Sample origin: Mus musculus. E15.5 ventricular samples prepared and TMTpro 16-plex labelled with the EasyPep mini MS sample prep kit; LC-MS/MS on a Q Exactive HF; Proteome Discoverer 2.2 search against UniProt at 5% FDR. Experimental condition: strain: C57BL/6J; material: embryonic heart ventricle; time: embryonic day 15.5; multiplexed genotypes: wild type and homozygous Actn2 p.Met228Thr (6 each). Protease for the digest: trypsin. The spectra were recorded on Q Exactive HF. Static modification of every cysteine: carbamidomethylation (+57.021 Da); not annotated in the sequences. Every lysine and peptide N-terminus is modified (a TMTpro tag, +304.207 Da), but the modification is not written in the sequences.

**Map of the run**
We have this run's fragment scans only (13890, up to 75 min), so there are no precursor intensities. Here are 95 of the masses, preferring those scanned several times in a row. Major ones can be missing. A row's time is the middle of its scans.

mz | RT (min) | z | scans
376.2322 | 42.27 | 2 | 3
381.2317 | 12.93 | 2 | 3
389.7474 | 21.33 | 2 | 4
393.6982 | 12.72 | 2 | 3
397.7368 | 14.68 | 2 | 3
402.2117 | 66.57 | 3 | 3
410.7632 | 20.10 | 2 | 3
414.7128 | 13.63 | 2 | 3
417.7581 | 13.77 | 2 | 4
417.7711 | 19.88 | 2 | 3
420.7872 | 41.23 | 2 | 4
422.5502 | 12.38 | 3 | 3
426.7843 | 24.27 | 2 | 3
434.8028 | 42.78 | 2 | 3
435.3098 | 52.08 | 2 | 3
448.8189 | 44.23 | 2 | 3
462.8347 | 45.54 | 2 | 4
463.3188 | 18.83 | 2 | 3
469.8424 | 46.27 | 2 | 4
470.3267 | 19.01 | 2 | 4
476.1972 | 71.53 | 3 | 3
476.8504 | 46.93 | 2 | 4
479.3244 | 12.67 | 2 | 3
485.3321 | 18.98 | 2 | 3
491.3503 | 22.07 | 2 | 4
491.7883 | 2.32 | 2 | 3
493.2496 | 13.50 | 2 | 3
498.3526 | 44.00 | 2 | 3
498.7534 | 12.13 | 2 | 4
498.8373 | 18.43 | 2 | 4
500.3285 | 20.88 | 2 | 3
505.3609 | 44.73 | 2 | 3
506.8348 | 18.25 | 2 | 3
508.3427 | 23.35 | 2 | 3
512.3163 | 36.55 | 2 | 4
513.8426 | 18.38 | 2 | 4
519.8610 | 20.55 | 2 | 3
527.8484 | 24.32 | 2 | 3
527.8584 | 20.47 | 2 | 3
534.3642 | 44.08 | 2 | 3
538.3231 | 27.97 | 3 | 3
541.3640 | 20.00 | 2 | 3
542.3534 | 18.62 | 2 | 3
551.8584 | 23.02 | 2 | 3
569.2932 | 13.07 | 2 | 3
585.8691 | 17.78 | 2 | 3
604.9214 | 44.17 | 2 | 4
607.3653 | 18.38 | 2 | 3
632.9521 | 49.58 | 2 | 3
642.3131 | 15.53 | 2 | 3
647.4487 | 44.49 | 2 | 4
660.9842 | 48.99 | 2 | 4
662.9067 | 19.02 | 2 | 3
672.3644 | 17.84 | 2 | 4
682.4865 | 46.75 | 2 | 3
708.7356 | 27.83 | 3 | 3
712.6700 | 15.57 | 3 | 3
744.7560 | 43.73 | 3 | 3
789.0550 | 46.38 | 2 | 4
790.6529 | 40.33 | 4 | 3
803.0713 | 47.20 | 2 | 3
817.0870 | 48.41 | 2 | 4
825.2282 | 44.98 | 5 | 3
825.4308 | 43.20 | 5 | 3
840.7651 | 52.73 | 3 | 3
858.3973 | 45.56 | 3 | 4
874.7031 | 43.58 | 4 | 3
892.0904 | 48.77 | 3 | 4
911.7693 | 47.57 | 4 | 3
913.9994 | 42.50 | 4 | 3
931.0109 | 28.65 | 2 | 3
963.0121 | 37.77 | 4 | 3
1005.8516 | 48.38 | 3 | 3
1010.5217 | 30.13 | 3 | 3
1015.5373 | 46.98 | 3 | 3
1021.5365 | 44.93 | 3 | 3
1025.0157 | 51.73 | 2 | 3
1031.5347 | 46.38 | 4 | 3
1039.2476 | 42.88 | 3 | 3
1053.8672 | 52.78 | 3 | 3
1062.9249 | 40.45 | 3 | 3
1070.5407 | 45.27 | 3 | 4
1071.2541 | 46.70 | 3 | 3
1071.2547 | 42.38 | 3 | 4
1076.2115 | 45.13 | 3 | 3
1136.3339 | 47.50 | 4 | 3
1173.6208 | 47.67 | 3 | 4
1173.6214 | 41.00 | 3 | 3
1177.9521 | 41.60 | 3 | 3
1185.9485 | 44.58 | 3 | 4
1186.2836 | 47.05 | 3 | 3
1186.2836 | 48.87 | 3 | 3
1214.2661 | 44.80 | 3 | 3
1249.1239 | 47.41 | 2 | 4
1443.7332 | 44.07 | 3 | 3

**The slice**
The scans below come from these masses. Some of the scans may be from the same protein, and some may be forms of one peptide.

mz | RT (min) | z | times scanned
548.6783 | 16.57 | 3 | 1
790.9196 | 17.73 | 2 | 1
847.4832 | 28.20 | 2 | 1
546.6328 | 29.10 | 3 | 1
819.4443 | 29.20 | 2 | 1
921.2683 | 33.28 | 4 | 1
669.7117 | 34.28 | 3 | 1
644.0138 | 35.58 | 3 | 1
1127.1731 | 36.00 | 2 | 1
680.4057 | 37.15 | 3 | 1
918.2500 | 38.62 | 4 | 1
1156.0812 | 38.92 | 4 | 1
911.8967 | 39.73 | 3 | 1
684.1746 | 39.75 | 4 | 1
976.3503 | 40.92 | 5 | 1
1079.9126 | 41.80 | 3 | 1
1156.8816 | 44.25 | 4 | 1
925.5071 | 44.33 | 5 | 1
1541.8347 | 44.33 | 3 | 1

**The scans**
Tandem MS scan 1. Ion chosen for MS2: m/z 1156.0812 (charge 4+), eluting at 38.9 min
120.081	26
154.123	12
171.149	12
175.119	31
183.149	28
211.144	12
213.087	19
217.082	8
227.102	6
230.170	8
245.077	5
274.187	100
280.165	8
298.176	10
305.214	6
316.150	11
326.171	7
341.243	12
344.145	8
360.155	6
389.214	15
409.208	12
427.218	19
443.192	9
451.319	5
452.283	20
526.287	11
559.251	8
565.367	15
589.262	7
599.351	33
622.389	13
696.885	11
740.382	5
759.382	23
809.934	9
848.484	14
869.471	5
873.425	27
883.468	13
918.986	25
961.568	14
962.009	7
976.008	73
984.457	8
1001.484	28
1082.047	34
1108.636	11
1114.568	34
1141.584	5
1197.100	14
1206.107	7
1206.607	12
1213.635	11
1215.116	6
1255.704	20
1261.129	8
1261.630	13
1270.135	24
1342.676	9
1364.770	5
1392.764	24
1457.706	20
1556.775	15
What it could be: no peptide assigned

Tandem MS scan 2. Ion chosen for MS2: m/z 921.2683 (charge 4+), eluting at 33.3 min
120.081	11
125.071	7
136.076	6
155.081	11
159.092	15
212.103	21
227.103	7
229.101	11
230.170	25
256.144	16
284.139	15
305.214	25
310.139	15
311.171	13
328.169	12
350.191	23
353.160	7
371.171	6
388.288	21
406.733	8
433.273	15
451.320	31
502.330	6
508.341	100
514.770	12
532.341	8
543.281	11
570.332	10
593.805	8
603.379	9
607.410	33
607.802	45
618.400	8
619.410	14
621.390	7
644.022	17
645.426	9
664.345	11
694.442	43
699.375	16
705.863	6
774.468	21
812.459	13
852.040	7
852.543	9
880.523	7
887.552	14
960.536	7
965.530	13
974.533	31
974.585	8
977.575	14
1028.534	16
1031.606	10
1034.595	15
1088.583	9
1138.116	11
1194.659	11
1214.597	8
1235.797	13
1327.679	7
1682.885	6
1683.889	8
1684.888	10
What it could be:
- QHEITDGEITSKPMVLFLGPWSVGK (near certain)
Source protein: Sarcalumenin (Srl, Q7TQ48)
What each peak is:
ion	m/z
imm(F)	120.081
int(GP)	155.081
imm(W)	159.092
int(PM)	229.101
int(PW-CO)	256.144
int(PW)	284.139
intact tag	305.214
int(PMV)	328.169
b3++	350.191
int(PWS-H2O)	353.160
int(PWS)	371.171
b4++	406.733
b1	433.273
y1	451.320
y2	508.341
b6++	514.770
b7++	543.281
b2	570.332
int(TSK-H2O)	603.379
y3	607.410
b8++	607.802
int(TSK)	621.390
b9++	664.345
y4	694.442
b3	699.375
b10-H2O++	705.863
b4	812.459
y5	880.523
b12-H2O++	965.530
b12++	974.533
y6	977.575
b6	1028.534
y7	1034.595
b14++	1088.583
b15++	1138.116
b16++	1194.659
b8	1214.597
b9	1327.679

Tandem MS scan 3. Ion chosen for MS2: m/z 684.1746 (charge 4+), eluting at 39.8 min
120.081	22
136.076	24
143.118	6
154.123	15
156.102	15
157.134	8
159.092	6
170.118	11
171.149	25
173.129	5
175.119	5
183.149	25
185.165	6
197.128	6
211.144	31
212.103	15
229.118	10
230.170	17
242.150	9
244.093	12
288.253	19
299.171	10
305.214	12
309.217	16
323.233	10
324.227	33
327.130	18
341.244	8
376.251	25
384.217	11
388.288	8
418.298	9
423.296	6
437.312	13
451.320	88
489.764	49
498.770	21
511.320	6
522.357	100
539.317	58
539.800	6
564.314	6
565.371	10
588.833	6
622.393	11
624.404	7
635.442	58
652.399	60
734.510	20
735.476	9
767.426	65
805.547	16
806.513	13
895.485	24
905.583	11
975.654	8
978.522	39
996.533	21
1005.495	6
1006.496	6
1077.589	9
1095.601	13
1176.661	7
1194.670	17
What it could be:
- AYLDQTVVPILLQGLAVLAK (near certain)
Source protein: Protein dpy-30 homolog (Dpy30, Q99LT0)
What each peak is:
ion	m/z
imm(Y)	136.076
int(PI-CO)	183.149
int(VP)	197.128
int(PI)	211.144
int(LD)	229.118
int(LQ)	242.150
int(DQ)	244.093
int(LQG)	299.171
intact tag	305.214
int(PIL)	324.227
b1	376.251
int(VPIL)	423.296
int(PILL)	437.312
y1	451.320
a2	511.320
y2	522.357
b2	539.317
int(PILLQ)	565.371
int(PILLQG)	622.393
a3	624.404
y3	635.442
b3	652.399
y4	734.510
b4	767.426
y5	805.547
b5	895.485
y7	975.654
b6-H2O	978.522
b6	996.533
b7-H2O	1077.589
b7	1095.601
b8-H2O	1176.661
b8	1194.670

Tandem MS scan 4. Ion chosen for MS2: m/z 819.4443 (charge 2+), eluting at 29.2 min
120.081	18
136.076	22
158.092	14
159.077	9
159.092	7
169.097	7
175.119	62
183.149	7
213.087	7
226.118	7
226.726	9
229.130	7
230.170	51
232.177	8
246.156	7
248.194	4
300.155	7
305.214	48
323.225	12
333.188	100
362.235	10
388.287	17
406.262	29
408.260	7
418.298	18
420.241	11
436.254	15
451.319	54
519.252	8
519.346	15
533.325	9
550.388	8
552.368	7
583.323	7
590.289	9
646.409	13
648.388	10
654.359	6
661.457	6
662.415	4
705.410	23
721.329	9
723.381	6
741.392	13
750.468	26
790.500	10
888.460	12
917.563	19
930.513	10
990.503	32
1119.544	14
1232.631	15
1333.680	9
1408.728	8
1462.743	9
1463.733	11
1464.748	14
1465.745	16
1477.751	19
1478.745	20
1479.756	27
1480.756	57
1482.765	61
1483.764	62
What it could be:
- TIEGIVMAADSAR (near certain)
Source protein: Sarcalumenin (Srl, Q7TQ48)
What each peak is:
ion	m/z
y1-NH3	158.092
y1	175.119
y2-NH3	229.130
y2	246.156
int(IEG)	300.155
intact tag	305.214
y3	333.188
b1	406.262
y5	519.252
b2	519.346
y6	590.289
b3	648.388
b4	705.410
y7	721.329
b6	917.563
y10	990.503
y11	1119.544
y12	1232.631

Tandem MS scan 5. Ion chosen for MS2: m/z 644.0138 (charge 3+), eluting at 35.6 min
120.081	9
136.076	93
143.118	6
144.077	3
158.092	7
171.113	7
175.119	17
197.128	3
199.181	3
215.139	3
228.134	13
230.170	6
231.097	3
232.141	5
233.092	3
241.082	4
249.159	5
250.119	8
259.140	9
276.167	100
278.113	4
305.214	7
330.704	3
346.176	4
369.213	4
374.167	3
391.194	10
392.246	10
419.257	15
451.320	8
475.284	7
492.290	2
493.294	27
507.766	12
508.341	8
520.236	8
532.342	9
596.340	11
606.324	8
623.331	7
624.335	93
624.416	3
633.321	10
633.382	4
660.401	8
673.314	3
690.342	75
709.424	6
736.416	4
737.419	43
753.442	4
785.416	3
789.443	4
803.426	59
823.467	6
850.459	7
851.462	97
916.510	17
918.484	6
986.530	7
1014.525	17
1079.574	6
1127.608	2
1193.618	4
What it could be:
- STMINYLLGLEDTR (near certain)
Source protein: Sarcalumenin (Srl, Q7TQ48)
What each peak is:
ion	m/z
imm(Y)	136.076
int(LG-CO)	143.118
y1-NH3	158.092
int(LG)	171.113
y1	175.119
int(IN)	228.134
int(NY-CO)	250.119
y2-NH3	259.140
y2	276.167
int(NY)	278.113
intact tag	305.214
y3-NH3	374.167
y3	391.194
b1	392.246
b2-H2O	475.284
b2	493.294
y4	520.236
a3	596.340
b3-H2O	606.324
b3	624.335
y5	633.321
y6-NH3	673.314
y6	690.342
a4	709.424
b4	737.419
y7-H2O	785.416
y7	803.426
a5	823.467
b5	851.462
y8	916.510
a6	986.530
b6	1014.525
y9	1079.574
b7	1127.608
y10	1193.618
Another precursor seems to contribute: NLQEEISDLTEQLGSTGK, charge 4, m/z 643.35; its peaks: y1 451.320, y2 508.341, b2 532.342, b3 660.401, y5 753.442, b4 789.443, b5 918.484

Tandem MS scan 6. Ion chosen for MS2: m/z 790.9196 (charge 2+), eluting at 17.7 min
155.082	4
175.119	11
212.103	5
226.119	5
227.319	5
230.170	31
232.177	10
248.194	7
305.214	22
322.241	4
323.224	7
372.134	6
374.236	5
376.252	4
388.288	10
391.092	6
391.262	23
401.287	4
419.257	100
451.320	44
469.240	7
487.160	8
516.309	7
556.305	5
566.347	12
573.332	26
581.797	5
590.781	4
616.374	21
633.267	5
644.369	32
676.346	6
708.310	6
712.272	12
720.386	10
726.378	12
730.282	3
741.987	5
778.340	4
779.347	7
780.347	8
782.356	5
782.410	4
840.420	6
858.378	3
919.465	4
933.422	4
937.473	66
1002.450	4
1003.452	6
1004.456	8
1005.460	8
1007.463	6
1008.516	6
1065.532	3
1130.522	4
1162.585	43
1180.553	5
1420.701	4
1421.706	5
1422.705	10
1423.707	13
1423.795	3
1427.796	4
What it could be:
- NPGAPNCDK (near certain)
Source protein: Sarcalumenin (Srl, Q7TQ48)
What each peak is:
ion	m/z
int(PG)	155.082
int(PN)	212.103
int(PGA)	226.119
intact tag	305.214
int(PNC)	372.134
a1	391.262
b1	419.257
y1	451.320
y5++	469.240
int(PNCD)	487.160
b2	516.309
b3-NH3	556.305
y2	566.347
b3	573.332
y8++	581.797
a4	616.374
b4	644.369
y3	726.378
precursor-NH3++	782.410
y4	840.420
y5-H2O	919.465
y5	937.473
y6	1008.516
y7	1065.532
b8	1130.522
y8	1162.585

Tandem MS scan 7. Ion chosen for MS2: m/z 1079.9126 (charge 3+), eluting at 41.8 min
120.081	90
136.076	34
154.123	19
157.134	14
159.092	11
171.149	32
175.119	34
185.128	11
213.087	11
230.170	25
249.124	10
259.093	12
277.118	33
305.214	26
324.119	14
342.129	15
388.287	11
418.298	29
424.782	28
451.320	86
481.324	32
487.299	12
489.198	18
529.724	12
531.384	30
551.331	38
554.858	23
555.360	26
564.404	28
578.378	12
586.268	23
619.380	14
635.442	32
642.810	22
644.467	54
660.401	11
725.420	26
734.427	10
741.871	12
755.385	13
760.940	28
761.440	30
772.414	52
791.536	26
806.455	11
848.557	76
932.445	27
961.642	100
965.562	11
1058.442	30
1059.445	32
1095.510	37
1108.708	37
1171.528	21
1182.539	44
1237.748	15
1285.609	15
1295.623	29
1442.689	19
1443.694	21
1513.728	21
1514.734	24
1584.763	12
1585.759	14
What it could be:
- ILIFGLFEETALAAFLSYCPGMGAALR as its M+2 isotope (near certain)
Source protein: Sodium/potassium-transporting ATPase subunit alpha-1 (Atp1a1, Q8VDN2)
What each peak is:
ion	m/z
imm(F)	120.081
imm(Y)	136.076
int(AL-CO)	157.134
y1	175.119
int(AL)	185.128
int(FE-CO)	249.124
int(EE)	259.093
int(FE)	277.118
intact tag	305.214
b1	418.298
y5	487.299
b2	531.384
b3	644.467
y8-NH3	755.385
y8	772.414
b4	791.536
b5	848.557
y9	932.445
b6	961.642
y10	1095.510
b7	1108.708
y11	1182.539
b8	1237.748
y12	1295.623
y13	1442.689
y13 M+1	1443.694
y14	1513.728
y14 M+1	1514.734
y15	1584.763
y15 M+1	1585.759

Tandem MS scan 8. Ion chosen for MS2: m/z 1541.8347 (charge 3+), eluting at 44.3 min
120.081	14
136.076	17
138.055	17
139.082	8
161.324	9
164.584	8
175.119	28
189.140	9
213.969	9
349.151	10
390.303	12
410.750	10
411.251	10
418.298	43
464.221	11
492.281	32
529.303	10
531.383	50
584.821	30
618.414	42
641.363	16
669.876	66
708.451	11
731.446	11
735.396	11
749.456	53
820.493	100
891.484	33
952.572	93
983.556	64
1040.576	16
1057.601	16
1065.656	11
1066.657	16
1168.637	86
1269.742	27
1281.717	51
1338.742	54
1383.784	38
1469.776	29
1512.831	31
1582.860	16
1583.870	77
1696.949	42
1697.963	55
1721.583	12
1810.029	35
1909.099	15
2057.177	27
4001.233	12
What it could be:
- LISMAYGQIGMIQALGGFFTYFVILAENGFLPFHLLGIR as its M+1 isotope (near certain)
Source protein: Sodium/potassium-transporting ATPase subunit alpha-1 (Atp1a1, Q8VDN2)
What each peak is:
ion	m/z
imm(F)	120.081
imm(Y)	136.076
y1	175.119
int(YGQ)	349.151
a1	390.303
b1	418.298
b2	531.383
b3	618.414
y6	708.451
b4-H2O	731.446
b4	749.456
b5	820.493
y8	952.572
b6	983.556
b7	1040.576
y9	1065.656
y9 M+1	1066.657
b8	1168.637
y11	1269.742
b9	1281.717
b10	1338.742
y12	1383.784
b11	1469.776
y13	1512.831
b12	1582.860
y14	1583.870
y15	1696.949
y15 M+1	1697.963
y16	1810.029
y17	1909.099

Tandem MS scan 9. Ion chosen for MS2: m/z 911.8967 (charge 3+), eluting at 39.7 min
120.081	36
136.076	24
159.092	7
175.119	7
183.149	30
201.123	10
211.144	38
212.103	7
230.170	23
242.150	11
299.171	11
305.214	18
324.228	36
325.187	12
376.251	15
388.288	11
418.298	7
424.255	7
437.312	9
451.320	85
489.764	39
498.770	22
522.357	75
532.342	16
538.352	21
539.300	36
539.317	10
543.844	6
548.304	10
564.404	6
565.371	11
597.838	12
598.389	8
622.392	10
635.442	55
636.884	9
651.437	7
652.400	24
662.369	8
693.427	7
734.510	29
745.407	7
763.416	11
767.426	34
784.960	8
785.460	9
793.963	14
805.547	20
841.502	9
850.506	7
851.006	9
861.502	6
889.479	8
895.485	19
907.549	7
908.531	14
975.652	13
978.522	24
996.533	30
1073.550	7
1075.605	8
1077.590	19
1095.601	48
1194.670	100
The same neutral mass as scan 3, in a different charge state and at about the same time. Shared peaks include scan 3's b7, b8, y1, y2, y3, y4, y5 and y7.
What it could be:
- AYLDQTVVPILLQGLAVLAK (near certain)
Source protein: Protein dpy-30 homolog (Dpy30, Q99LT0)
What each peak is:
ion	m/z
imm(Y)	136.076
int(PI-CO)	183.149
int(TV)	201.123
int(PI)	211.144
int(LQ)	242.150
int(LQG)	299.171
intact tag	305.214
int(PIL)	324.228
b1	376.251
int(PILL)	437.312
y1	451.320
y2	522.357
b2	539.317
y8-NH3++	543.844
int(PILLQ)	565.371
int(PILLQG)	622.392
y3	635.442
b3	652.400
y4	734.510
b4	767.426
y5	805.547
b5	895.485
y7	975.652
b6-H2O	978.522
b6	996.533
b7-H2O	1077.590
b7	1095.601
b8	1194.670

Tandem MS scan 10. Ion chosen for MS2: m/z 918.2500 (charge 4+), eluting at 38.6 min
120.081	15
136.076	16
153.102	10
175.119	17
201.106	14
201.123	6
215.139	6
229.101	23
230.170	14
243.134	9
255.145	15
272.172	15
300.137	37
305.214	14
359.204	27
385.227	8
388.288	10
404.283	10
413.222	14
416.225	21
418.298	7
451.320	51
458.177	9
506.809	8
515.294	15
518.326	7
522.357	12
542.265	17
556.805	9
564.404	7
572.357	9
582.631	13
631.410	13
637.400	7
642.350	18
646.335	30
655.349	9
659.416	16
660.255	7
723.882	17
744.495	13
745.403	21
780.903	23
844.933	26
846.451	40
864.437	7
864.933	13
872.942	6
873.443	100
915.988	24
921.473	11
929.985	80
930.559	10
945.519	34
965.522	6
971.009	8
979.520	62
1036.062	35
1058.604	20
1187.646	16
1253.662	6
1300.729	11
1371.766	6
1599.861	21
What it could be:
- VNLIGEHTDYNQGLVLPMALELVTVMVGSPR (near certain)
Source protein: Galactokinase (Galk1, Q9R0N0)
What each peak is:
ion	m/z
imm(Y)	136.076
y1	175.119
int(PM-CO)	201.106
int(VT)	201.123
int(LE-CO)	215.139
int(PM)	229.101
int(LE)	243.134
y2-NH3	255.145
y2	272.172
int(PMA)	300.137
intact tag	305.214
y3	359.204
b1	404.283
int(LPMA)	413.222
y4	416.225
y5	515.294
b2	518.326
int(PMALE)	542.265
b3	631.410
b9++	642.350
y6	646.335
int(PMALEL)	655.349
b10++	723.882
b4	744.495
y7	745.403
b11++	780.903
b12++	844.933
y8	846.451
b13-H2O++	864.437
b13-NH3++	864.933
b13++	873.443
b14-NH3++	921.473
b14++	929.985
b6	930.559
y9	945.519
b15-NH3++	971.009
b15++	979.520
b16++	1036.062
y10	1058.604
y11	1187.646
y12	1300.729
y13	1371.766
y15	1599.861

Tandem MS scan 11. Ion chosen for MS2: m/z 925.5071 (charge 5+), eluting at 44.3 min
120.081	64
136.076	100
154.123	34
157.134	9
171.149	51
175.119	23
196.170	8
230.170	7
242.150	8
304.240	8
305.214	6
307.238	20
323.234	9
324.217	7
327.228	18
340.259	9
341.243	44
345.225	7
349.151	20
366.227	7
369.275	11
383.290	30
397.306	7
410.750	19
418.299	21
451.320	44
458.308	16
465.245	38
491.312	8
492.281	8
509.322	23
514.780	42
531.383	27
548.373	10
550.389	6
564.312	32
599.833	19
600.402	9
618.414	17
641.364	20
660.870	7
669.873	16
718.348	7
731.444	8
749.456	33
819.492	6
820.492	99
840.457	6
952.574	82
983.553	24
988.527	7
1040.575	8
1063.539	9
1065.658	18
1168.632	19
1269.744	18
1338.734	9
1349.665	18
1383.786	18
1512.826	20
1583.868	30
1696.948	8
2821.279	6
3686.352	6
What it could be:
- LISMAYGQIGMIQALGGFFTYFVILAENGFLPFHLLGIR as its M+1 isotope (near certain)
Source protein: Sodium/potassium-transporting ATPase subunit alpha-1 (Atp1a1, Q8VDN2)
What each peak is:
ion	m/z
imm(F)	120.081
imm(Y)	136.076
y1	175.119
int(QI)	242.150
intact tag	305.214
y3	345.225
int(YGQ)	349.151
b1	418.299
y4	458.308
b2	531.383
b3-H2O	600.402
b3	618.414
b4-H2O	731.444
b4	749.456
b5	820.492
y8	952.574
b6	983.553
b7	1040.575
y9	1065.658
b8	1168.632
y11	1269.744
b10	1338.734
y12	1383.786
y13	1512.826
y14	1583.868
y15	1696.948

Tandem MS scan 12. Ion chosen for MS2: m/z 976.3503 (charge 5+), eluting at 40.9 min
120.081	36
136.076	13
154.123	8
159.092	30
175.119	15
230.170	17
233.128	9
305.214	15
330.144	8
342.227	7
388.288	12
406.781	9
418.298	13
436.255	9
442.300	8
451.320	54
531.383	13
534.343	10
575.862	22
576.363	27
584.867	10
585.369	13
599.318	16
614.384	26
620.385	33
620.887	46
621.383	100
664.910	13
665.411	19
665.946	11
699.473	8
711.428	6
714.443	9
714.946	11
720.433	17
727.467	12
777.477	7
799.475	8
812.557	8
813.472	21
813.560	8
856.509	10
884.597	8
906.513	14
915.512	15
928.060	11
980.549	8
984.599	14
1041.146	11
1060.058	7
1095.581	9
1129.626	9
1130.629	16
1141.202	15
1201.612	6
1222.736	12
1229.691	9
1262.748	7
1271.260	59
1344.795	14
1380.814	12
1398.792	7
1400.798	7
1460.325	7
What it could be:
- MYPLKPTWWFCAFPYSLLIFVYDEVRKLIIR (near certain)
Source protein: Sodium/potassium-transporting ATPase subunit alpha-1 (Atp1a1, Q8VDN2)
What each peak is:
ion	m/z
imm(F)	120.081
imm(Y)	136.076
imm(W)	159.092
y1	175.119
intact tag	305.214
b1	436.255
b2	599.318
b5++	621.383
y8++	665.946
b7-H2O++	711.428
y9-NH3++	714.946
b7++	720.433
b8++	813.472
b9++	906.513
y12++	928.060
y13++	984.599
y14++	1041.146
b11++	1060.058
b12++	1095.581
y16++	1141.202
y17++	1222.736
y18-NH3++	1262.748
y18++	1271.260
y19++	1344.795
y21++	1460.325

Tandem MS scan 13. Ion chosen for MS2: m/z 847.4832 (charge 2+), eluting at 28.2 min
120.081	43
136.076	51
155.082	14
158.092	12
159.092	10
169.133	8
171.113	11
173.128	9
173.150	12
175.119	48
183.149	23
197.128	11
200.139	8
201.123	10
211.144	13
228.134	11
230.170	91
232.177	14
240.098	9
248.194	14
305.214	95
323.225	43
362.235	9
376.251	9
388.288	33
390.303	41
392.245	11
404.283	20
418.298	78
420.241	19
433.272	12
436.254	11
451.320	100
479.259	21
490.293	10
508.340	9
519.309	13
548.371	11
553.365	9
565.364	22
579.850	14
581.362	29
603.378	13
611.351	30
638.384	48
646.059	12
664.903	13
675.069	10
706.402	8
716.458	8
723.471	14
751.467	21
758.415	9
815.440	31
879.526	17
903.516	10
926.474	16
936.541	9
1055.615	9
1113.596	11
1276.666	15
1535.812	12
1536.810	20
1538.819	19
What it could be:
- LYGIQGFCK (near certain)
Source protein: GrpE protein homolog 1, mitochondrial (Grpel1, Q99LP6)
What each peak is:
ion	m/z
imm(F)	120.081
imm(Y)	136.076
intact tag	305.214
a1	390.303
b1	418.298
y1	451.320
a2	553.365
b2	581.362
y2	611.351
b3	638.384
a4	723.471
b4	751.467
y3	758.415
y4	815.440
b5	879.526
y5-NH3	926.474
b6	936.541
y7	1113.596
y8	1276.666

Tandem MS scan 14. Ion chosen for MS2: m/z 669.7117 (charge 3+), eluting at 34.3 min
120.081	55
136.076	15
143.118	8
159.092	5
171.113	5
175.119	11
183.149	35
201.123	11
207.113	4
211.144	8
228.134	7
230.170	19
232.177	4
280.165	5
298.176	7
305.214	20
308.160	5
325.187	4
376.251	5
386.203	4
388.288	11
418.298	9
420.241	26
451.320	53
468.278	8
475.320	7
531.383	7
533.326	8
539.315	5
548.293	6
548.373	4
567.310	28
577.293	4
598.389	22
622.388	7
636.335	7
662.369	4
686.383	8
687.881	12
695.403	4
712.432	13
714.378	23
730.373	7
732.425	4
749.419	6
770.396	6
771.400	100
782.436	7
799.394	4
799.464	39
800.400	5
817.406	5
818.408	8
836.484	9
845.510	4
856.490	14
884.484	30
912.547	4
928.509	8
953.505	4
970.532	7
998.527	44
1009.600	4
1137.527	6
What it could be:
- DFFGINPISNFK (near certain)
Source protein: Sarcalumenin (Srl, Q7TQ48)
What each peak is:
ion	m/z
imm(F)	120.081
int(GI-CO)	143.118
int(GI)	171.113
int(PI-CO)	183.149
int(IS)	201.123
int(PI)	211.144
int(IN)	228.134
int(PIS-H2O)	280.165
int(PIS)	298.176
intact tag	305.214
int(INP)	325.187
b1	420.241
y1	451.320
a2	539.315
b2	567.310
y2	598.389
a3	686.383
y3-NH3	695.403
y3	712.432
b3	714.378
b4	771.400
y4-NH3	782.436
y4	799.464
a5	856.490
b5	884.484
y5	912.547
a6	970.532
b6	998.527
y6	1009.600

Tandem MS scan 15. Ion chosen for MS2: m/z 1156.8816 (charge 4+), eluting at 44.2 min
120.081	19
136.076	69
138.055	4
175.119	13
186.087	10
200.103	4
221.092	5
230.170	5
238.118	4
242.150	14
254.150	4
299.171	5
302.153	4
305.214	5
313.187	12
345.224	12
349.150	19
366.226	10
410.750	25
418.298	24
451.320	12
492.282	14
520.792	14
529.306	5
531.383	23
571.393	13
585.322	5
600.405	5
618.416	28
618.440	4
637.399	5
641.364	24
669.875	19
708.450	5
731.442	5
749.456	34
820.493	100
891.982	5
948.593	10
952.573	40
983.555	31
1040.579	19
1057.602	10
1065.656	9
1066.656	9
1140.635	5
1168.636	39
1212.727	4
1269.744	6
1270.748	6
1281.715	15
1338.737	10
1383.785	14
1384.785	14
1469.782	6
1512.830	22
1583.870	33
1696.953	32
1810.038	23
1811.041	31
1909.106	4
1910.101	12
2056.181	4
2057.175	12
What it could be:
- LISMAYGQIGMIQALGGFFTYFVILAENGFLPFHLLGIR as its M+2 isotope (very likely)
Source protein: Sodium/potassium-transporting ATPase subunit alpha-1 (Atp1a1, Q8VDN2)
What each peak is:
ion	m/z
imm(F)	120.081
imm(Y)	136.076
y1	175.119
int(GQ)	186.087
int(QA)	200.103
int(YG)	221.092
int(QI)	242.150
int(GQI)	299.171
int(IGM)	302.153
intact tag	305.214
int(IQA)	313.187
y3	345.224
int(YGQ)	349.150
b1	418.298
b2	531.383
y5	571.393
b3-H2O	600.405
b3	618.416
y6	708.450
b4-H2O	731.442
b4	749.456
b5	820.493
y8	952.573
b6	983.555
b7	1040.579
y9	1065.656
y9 M+1	1066.656
a8	1140.635
b8	1168.636
y10	1212.727
y11	1269.744
y11 M+1	1270.748
b9	1281.715
b10	1338.737
y12	1383.785
y12 M+1	1384.785
b11	1469.782
y13	1512.830
y14	1583.870
y15	1696.953
y16	1810.038
y16 M+1	1811.041
y17	1909.106
y17 M+1	1910.101
y18	2056.181
y18 M+1	2057.175

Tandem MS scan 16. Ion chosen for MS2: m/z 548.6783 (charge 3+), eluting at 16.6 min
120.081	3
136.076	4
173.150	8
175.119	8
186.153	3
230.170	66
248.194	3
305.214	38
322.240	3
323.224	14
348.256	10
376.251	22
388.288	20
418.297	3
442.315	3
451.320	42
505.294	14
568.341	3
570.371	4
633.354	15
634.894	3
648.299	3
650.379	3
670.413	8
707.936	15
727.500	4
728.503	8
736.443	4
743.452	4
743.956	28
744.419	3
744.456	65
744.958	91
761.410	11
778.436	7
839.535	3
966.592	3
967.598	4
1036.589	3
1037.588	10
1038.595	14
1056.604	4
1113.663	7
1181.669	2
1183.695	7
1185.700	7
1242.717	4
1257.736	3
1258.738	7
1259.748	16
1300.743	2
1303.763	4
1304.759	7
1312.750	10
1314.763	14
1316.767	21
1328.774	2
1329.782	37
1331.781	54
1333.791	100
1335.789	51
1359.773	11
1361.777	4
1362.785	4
What it could be:
- EAQAGKK (long shot)
- AEQAGKK (long shot)
Source protein: Fer-1-like protein 4 (Fer1l4, A3KGK3), if the peptide is right
What each peak is, taking the likeliest candidate:
ion	m/z
intact tag	305.214
y2++	442.315
y1	451.320
b2	505.294
y5++	570.371
b3	633.354
b5	761.410

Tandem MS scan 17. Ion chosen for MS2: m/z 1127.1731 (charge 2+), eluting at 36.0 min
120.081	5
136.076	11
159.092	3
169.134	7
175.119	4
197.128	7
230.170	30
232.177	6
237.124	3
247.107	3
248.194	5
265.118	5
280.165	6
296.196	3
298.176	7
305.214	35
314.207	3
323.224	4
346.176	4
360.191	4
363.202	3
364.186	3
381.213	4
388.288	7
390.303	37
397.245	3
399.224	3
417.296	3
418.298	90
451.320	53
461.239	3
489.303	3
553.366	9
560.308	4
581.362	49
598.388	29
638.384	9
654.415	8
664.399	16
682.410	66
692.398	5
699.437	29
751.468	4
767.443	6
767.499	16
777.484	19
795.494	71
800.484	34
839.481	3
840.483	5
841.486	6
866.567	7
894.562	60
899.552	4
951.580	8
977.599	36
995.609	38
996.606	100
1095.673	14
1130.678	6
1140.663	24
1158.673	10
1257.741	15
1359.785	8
What it could be:
- LYTLVTYVPVTTFK (near certain)
Source protein: Large ribosomal subunit protein eL31 (Rpl31, P62900)
What each peak is:
ion	m/z
imm(F)	120.081
imm(Y)	136.076
int(VP-CO)	169.134
int(VP)	197.128
int(YT-CO)	237.124
int(YT-H2O)	247.107
int(YT)	265.118
int(PVT-H2O)	280.165
int(VPV)	296.196
int(PVT)	298.176
intact tag	305.214
int(TLV)	314.207
int(VTY-H2O)	346.176
int(YVP)	360.191
int(VTY)	364.186
a1	390.303
int(VPVT)	397.245
int(PVTT)	399.224
b1	418.298
y1	451.320
int(TYVP)	461.239
a2	553.366
b2	581.362
y2	598.388
a3	654.415
b3-H2O	664.399
b3	682.410
y3	699.437
a4	767.499
b4-H2O	777.484
b4	795.494
y4	800.484
a5	866.567
b5	894.562
y5	899.552
b6-H2O	977.599
b6	995.609
y6	996.606
y7	1095.673
a7	1130.678
b7-H2O	1140.663
b7	1158.673
b8	1257.741
y9	1359.785

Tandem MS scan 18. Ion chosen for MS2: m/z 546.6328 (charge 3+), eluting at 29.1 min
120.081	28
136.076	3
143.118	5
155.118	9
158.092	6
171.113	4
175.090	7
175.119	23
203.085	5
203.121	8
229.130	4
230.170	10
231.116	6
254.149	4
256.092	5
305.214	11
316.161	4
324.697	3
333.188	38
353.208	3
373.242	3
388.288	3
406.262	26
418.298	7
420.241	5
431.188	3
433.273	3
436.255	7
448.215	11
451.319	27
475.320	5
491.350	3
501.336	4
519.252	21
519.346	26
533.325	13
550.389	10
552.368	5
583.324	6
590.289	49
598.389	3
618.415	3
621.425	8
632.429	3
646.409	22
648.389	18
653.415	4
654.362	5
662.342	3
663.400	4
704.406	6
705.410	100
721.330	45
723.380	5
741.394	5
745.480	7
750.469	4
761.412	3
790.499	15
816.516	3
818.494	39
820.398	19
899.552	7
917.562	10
The same neutral mass as scan 4, in a different charge state and at about the same time. Recurring here: that scan's b3, b4, b6, y1, y3, y5, y6 and y7.
What it could be:
- TIEGIVMAADSAR (near certain)
Source protein: Sarcalumenin (Srl, Q7TQ48)
What each peak is:
ion	m/z
int(GI-CO)	143.118
y1-NH3	158.092
int(GI)	171.113
int(MA-CO)	175.090
y1	175.119
int(MA)	203.085
int(VM-CO)	203.121
y2-NH3	229.130
int(VM)	231.116
intact tag	305.214
y3-NH3	316.161
y3	333.188
b1	406.262
y4-NH3	431.188
y4	448.215
a2	491.350
b2-H2O	501.336
y5	519.252
b2	519.346
y6	590.289
b3	648.389
b4	705.410
y7	721.330
a5	790.499
b5	818.494
y8	820.398
b6-H2O	899.552
b6	917.562
Another precursor seems to contribute: MFASFPTTK, charge 3, m/z 546.64; its peaks: y1 451.319, y2 552.368, b2 583.324, y3 653.415, b3 654.362, b4 741.394, y4 750.469

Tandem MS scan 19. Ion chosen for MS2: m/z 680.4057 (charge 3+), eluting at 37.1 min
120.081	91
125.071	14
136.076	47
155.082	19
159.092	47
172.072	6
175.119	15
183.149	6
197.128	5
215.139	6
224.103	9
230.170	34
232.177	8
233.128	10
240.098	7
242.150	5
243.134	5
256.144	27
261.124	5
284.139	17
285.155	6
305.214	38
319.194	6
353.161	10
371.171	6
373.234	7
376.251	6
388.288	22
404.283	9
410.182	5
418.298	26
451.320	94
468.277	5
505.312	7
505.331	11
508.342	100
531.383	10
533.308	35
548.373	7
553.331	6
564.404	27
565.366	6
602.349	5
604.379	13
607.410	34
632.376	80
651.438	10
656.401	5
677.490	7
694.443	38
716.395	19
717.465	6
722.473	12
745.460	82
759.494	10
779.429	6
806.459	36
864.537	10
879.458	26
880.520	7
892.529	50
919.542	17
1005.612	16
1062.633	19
Compared with scan 2, the neutral mass is about 1642.85 Da lighter. The peaks in common include scan 2's y1, y2, y3, y4 and y5.
What it could be:
- PMVLFLGPWSVGK (near certain)
Source protein: Sarcalumenin (Srl, Q7TQ48)
What each peak is:
ion	m/z
imm(F)	120.081
int(GP)	155.082
imm(W)	159.092
int(PW-CO)	256.144
int(PW)	284.139
intact tag	305.214
int(PWS-H2O)	353.161
int(PWS)	371.171
y1	451.320
a2	505.312
y2	508.342
b2	533.308
a3	604.379
y3	607.410
b3	632.376
y4	694.443
a4	717.465
b4	745.460
a5	864.537
y5	880.520
b5	892.529
b6	1005.612
b7	1062.633

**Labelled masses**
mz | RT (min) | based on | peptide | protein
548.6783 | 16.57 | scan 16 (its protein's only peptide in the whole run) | EAQAGKK (only a guess) | Fer1l4, if the peptide is right (rests on one peptide)
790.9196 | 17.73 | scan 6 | NPGAPNCDK | Srl
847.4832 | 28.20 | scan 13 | LYGIQGFCK | Grpel1
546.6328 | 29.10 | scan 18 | TIEGIVMAADSAR | Srl
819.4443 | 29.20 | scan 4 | TIEGIVMAADSAR | Srl
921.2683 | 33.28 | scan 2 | QHEITDGEITSKPMVLFLGPWSVGK | Srl
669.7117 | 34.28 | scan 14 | DFFGINPISNFK | Srl
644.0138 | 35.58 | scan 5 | STMINYLLGLEDTR | Srl
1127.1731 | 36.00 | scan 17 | LYTLVTYVPVTTFK | Rpl31
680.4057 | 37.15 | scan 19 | PMVLFLGPWSVGK | Srl
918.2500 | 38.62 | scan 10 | VNLIGEHTDYNQGLVLPMALELVTVMVGSPR | Galk1
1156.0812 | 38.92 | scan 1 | unassigned | -
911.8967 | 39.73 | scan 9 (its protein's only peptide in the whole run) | AYLDQTVVPILLQGLAVLAK | Dpy30 (rests on one peptide)
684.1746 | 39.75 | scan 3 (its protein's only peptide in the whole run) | AYLDQTVVPILLQGLAVLAK | Dpy30 (rests on one peptide)
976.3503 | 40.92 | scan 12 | MYPLKPTWWFCAFPYSLLIFVYDEVRKLIIR | Atp1a1
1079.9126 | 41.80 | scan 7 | ILIFGLFEETALAAFLSYCPGMGAALR as its M+2 isotope | Atp1a1
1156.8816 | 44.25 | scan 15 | LISMAYGQIGMIQALGGFFTYFVILAENGFLPFHLLGIR as its M+2 isotope | Atp1a1
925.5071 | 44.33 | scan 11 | LISMAYGQIGMIQALGGFFTYFVILAENGFLPFHLLGIR as its M+1 isotope | Atp1a1
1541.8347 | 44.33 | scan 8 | LISMAYGQIGMIQALGGFFTYFVILAENGFLPFHLLGIR as its M+1 isotope | Atp1a1

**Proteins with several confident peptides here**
- Scans 2, 4, 5, 6, 14, 18 and 19: 6 peptides of Sarcalumenin (Srl, Q7TQ48). These scans cover residues 81-119, 144-156, 402-413 and 450-458 of its 472 residues.
- Scans 7, 8, 11, 12 and 15: 3 peptides of Sodium/potassium-transporting ATPase subunit alpha-1 (Atp1a1, Q8VDN2). These scans cover residues 849-887 and 953-1010 of its 1023 residues.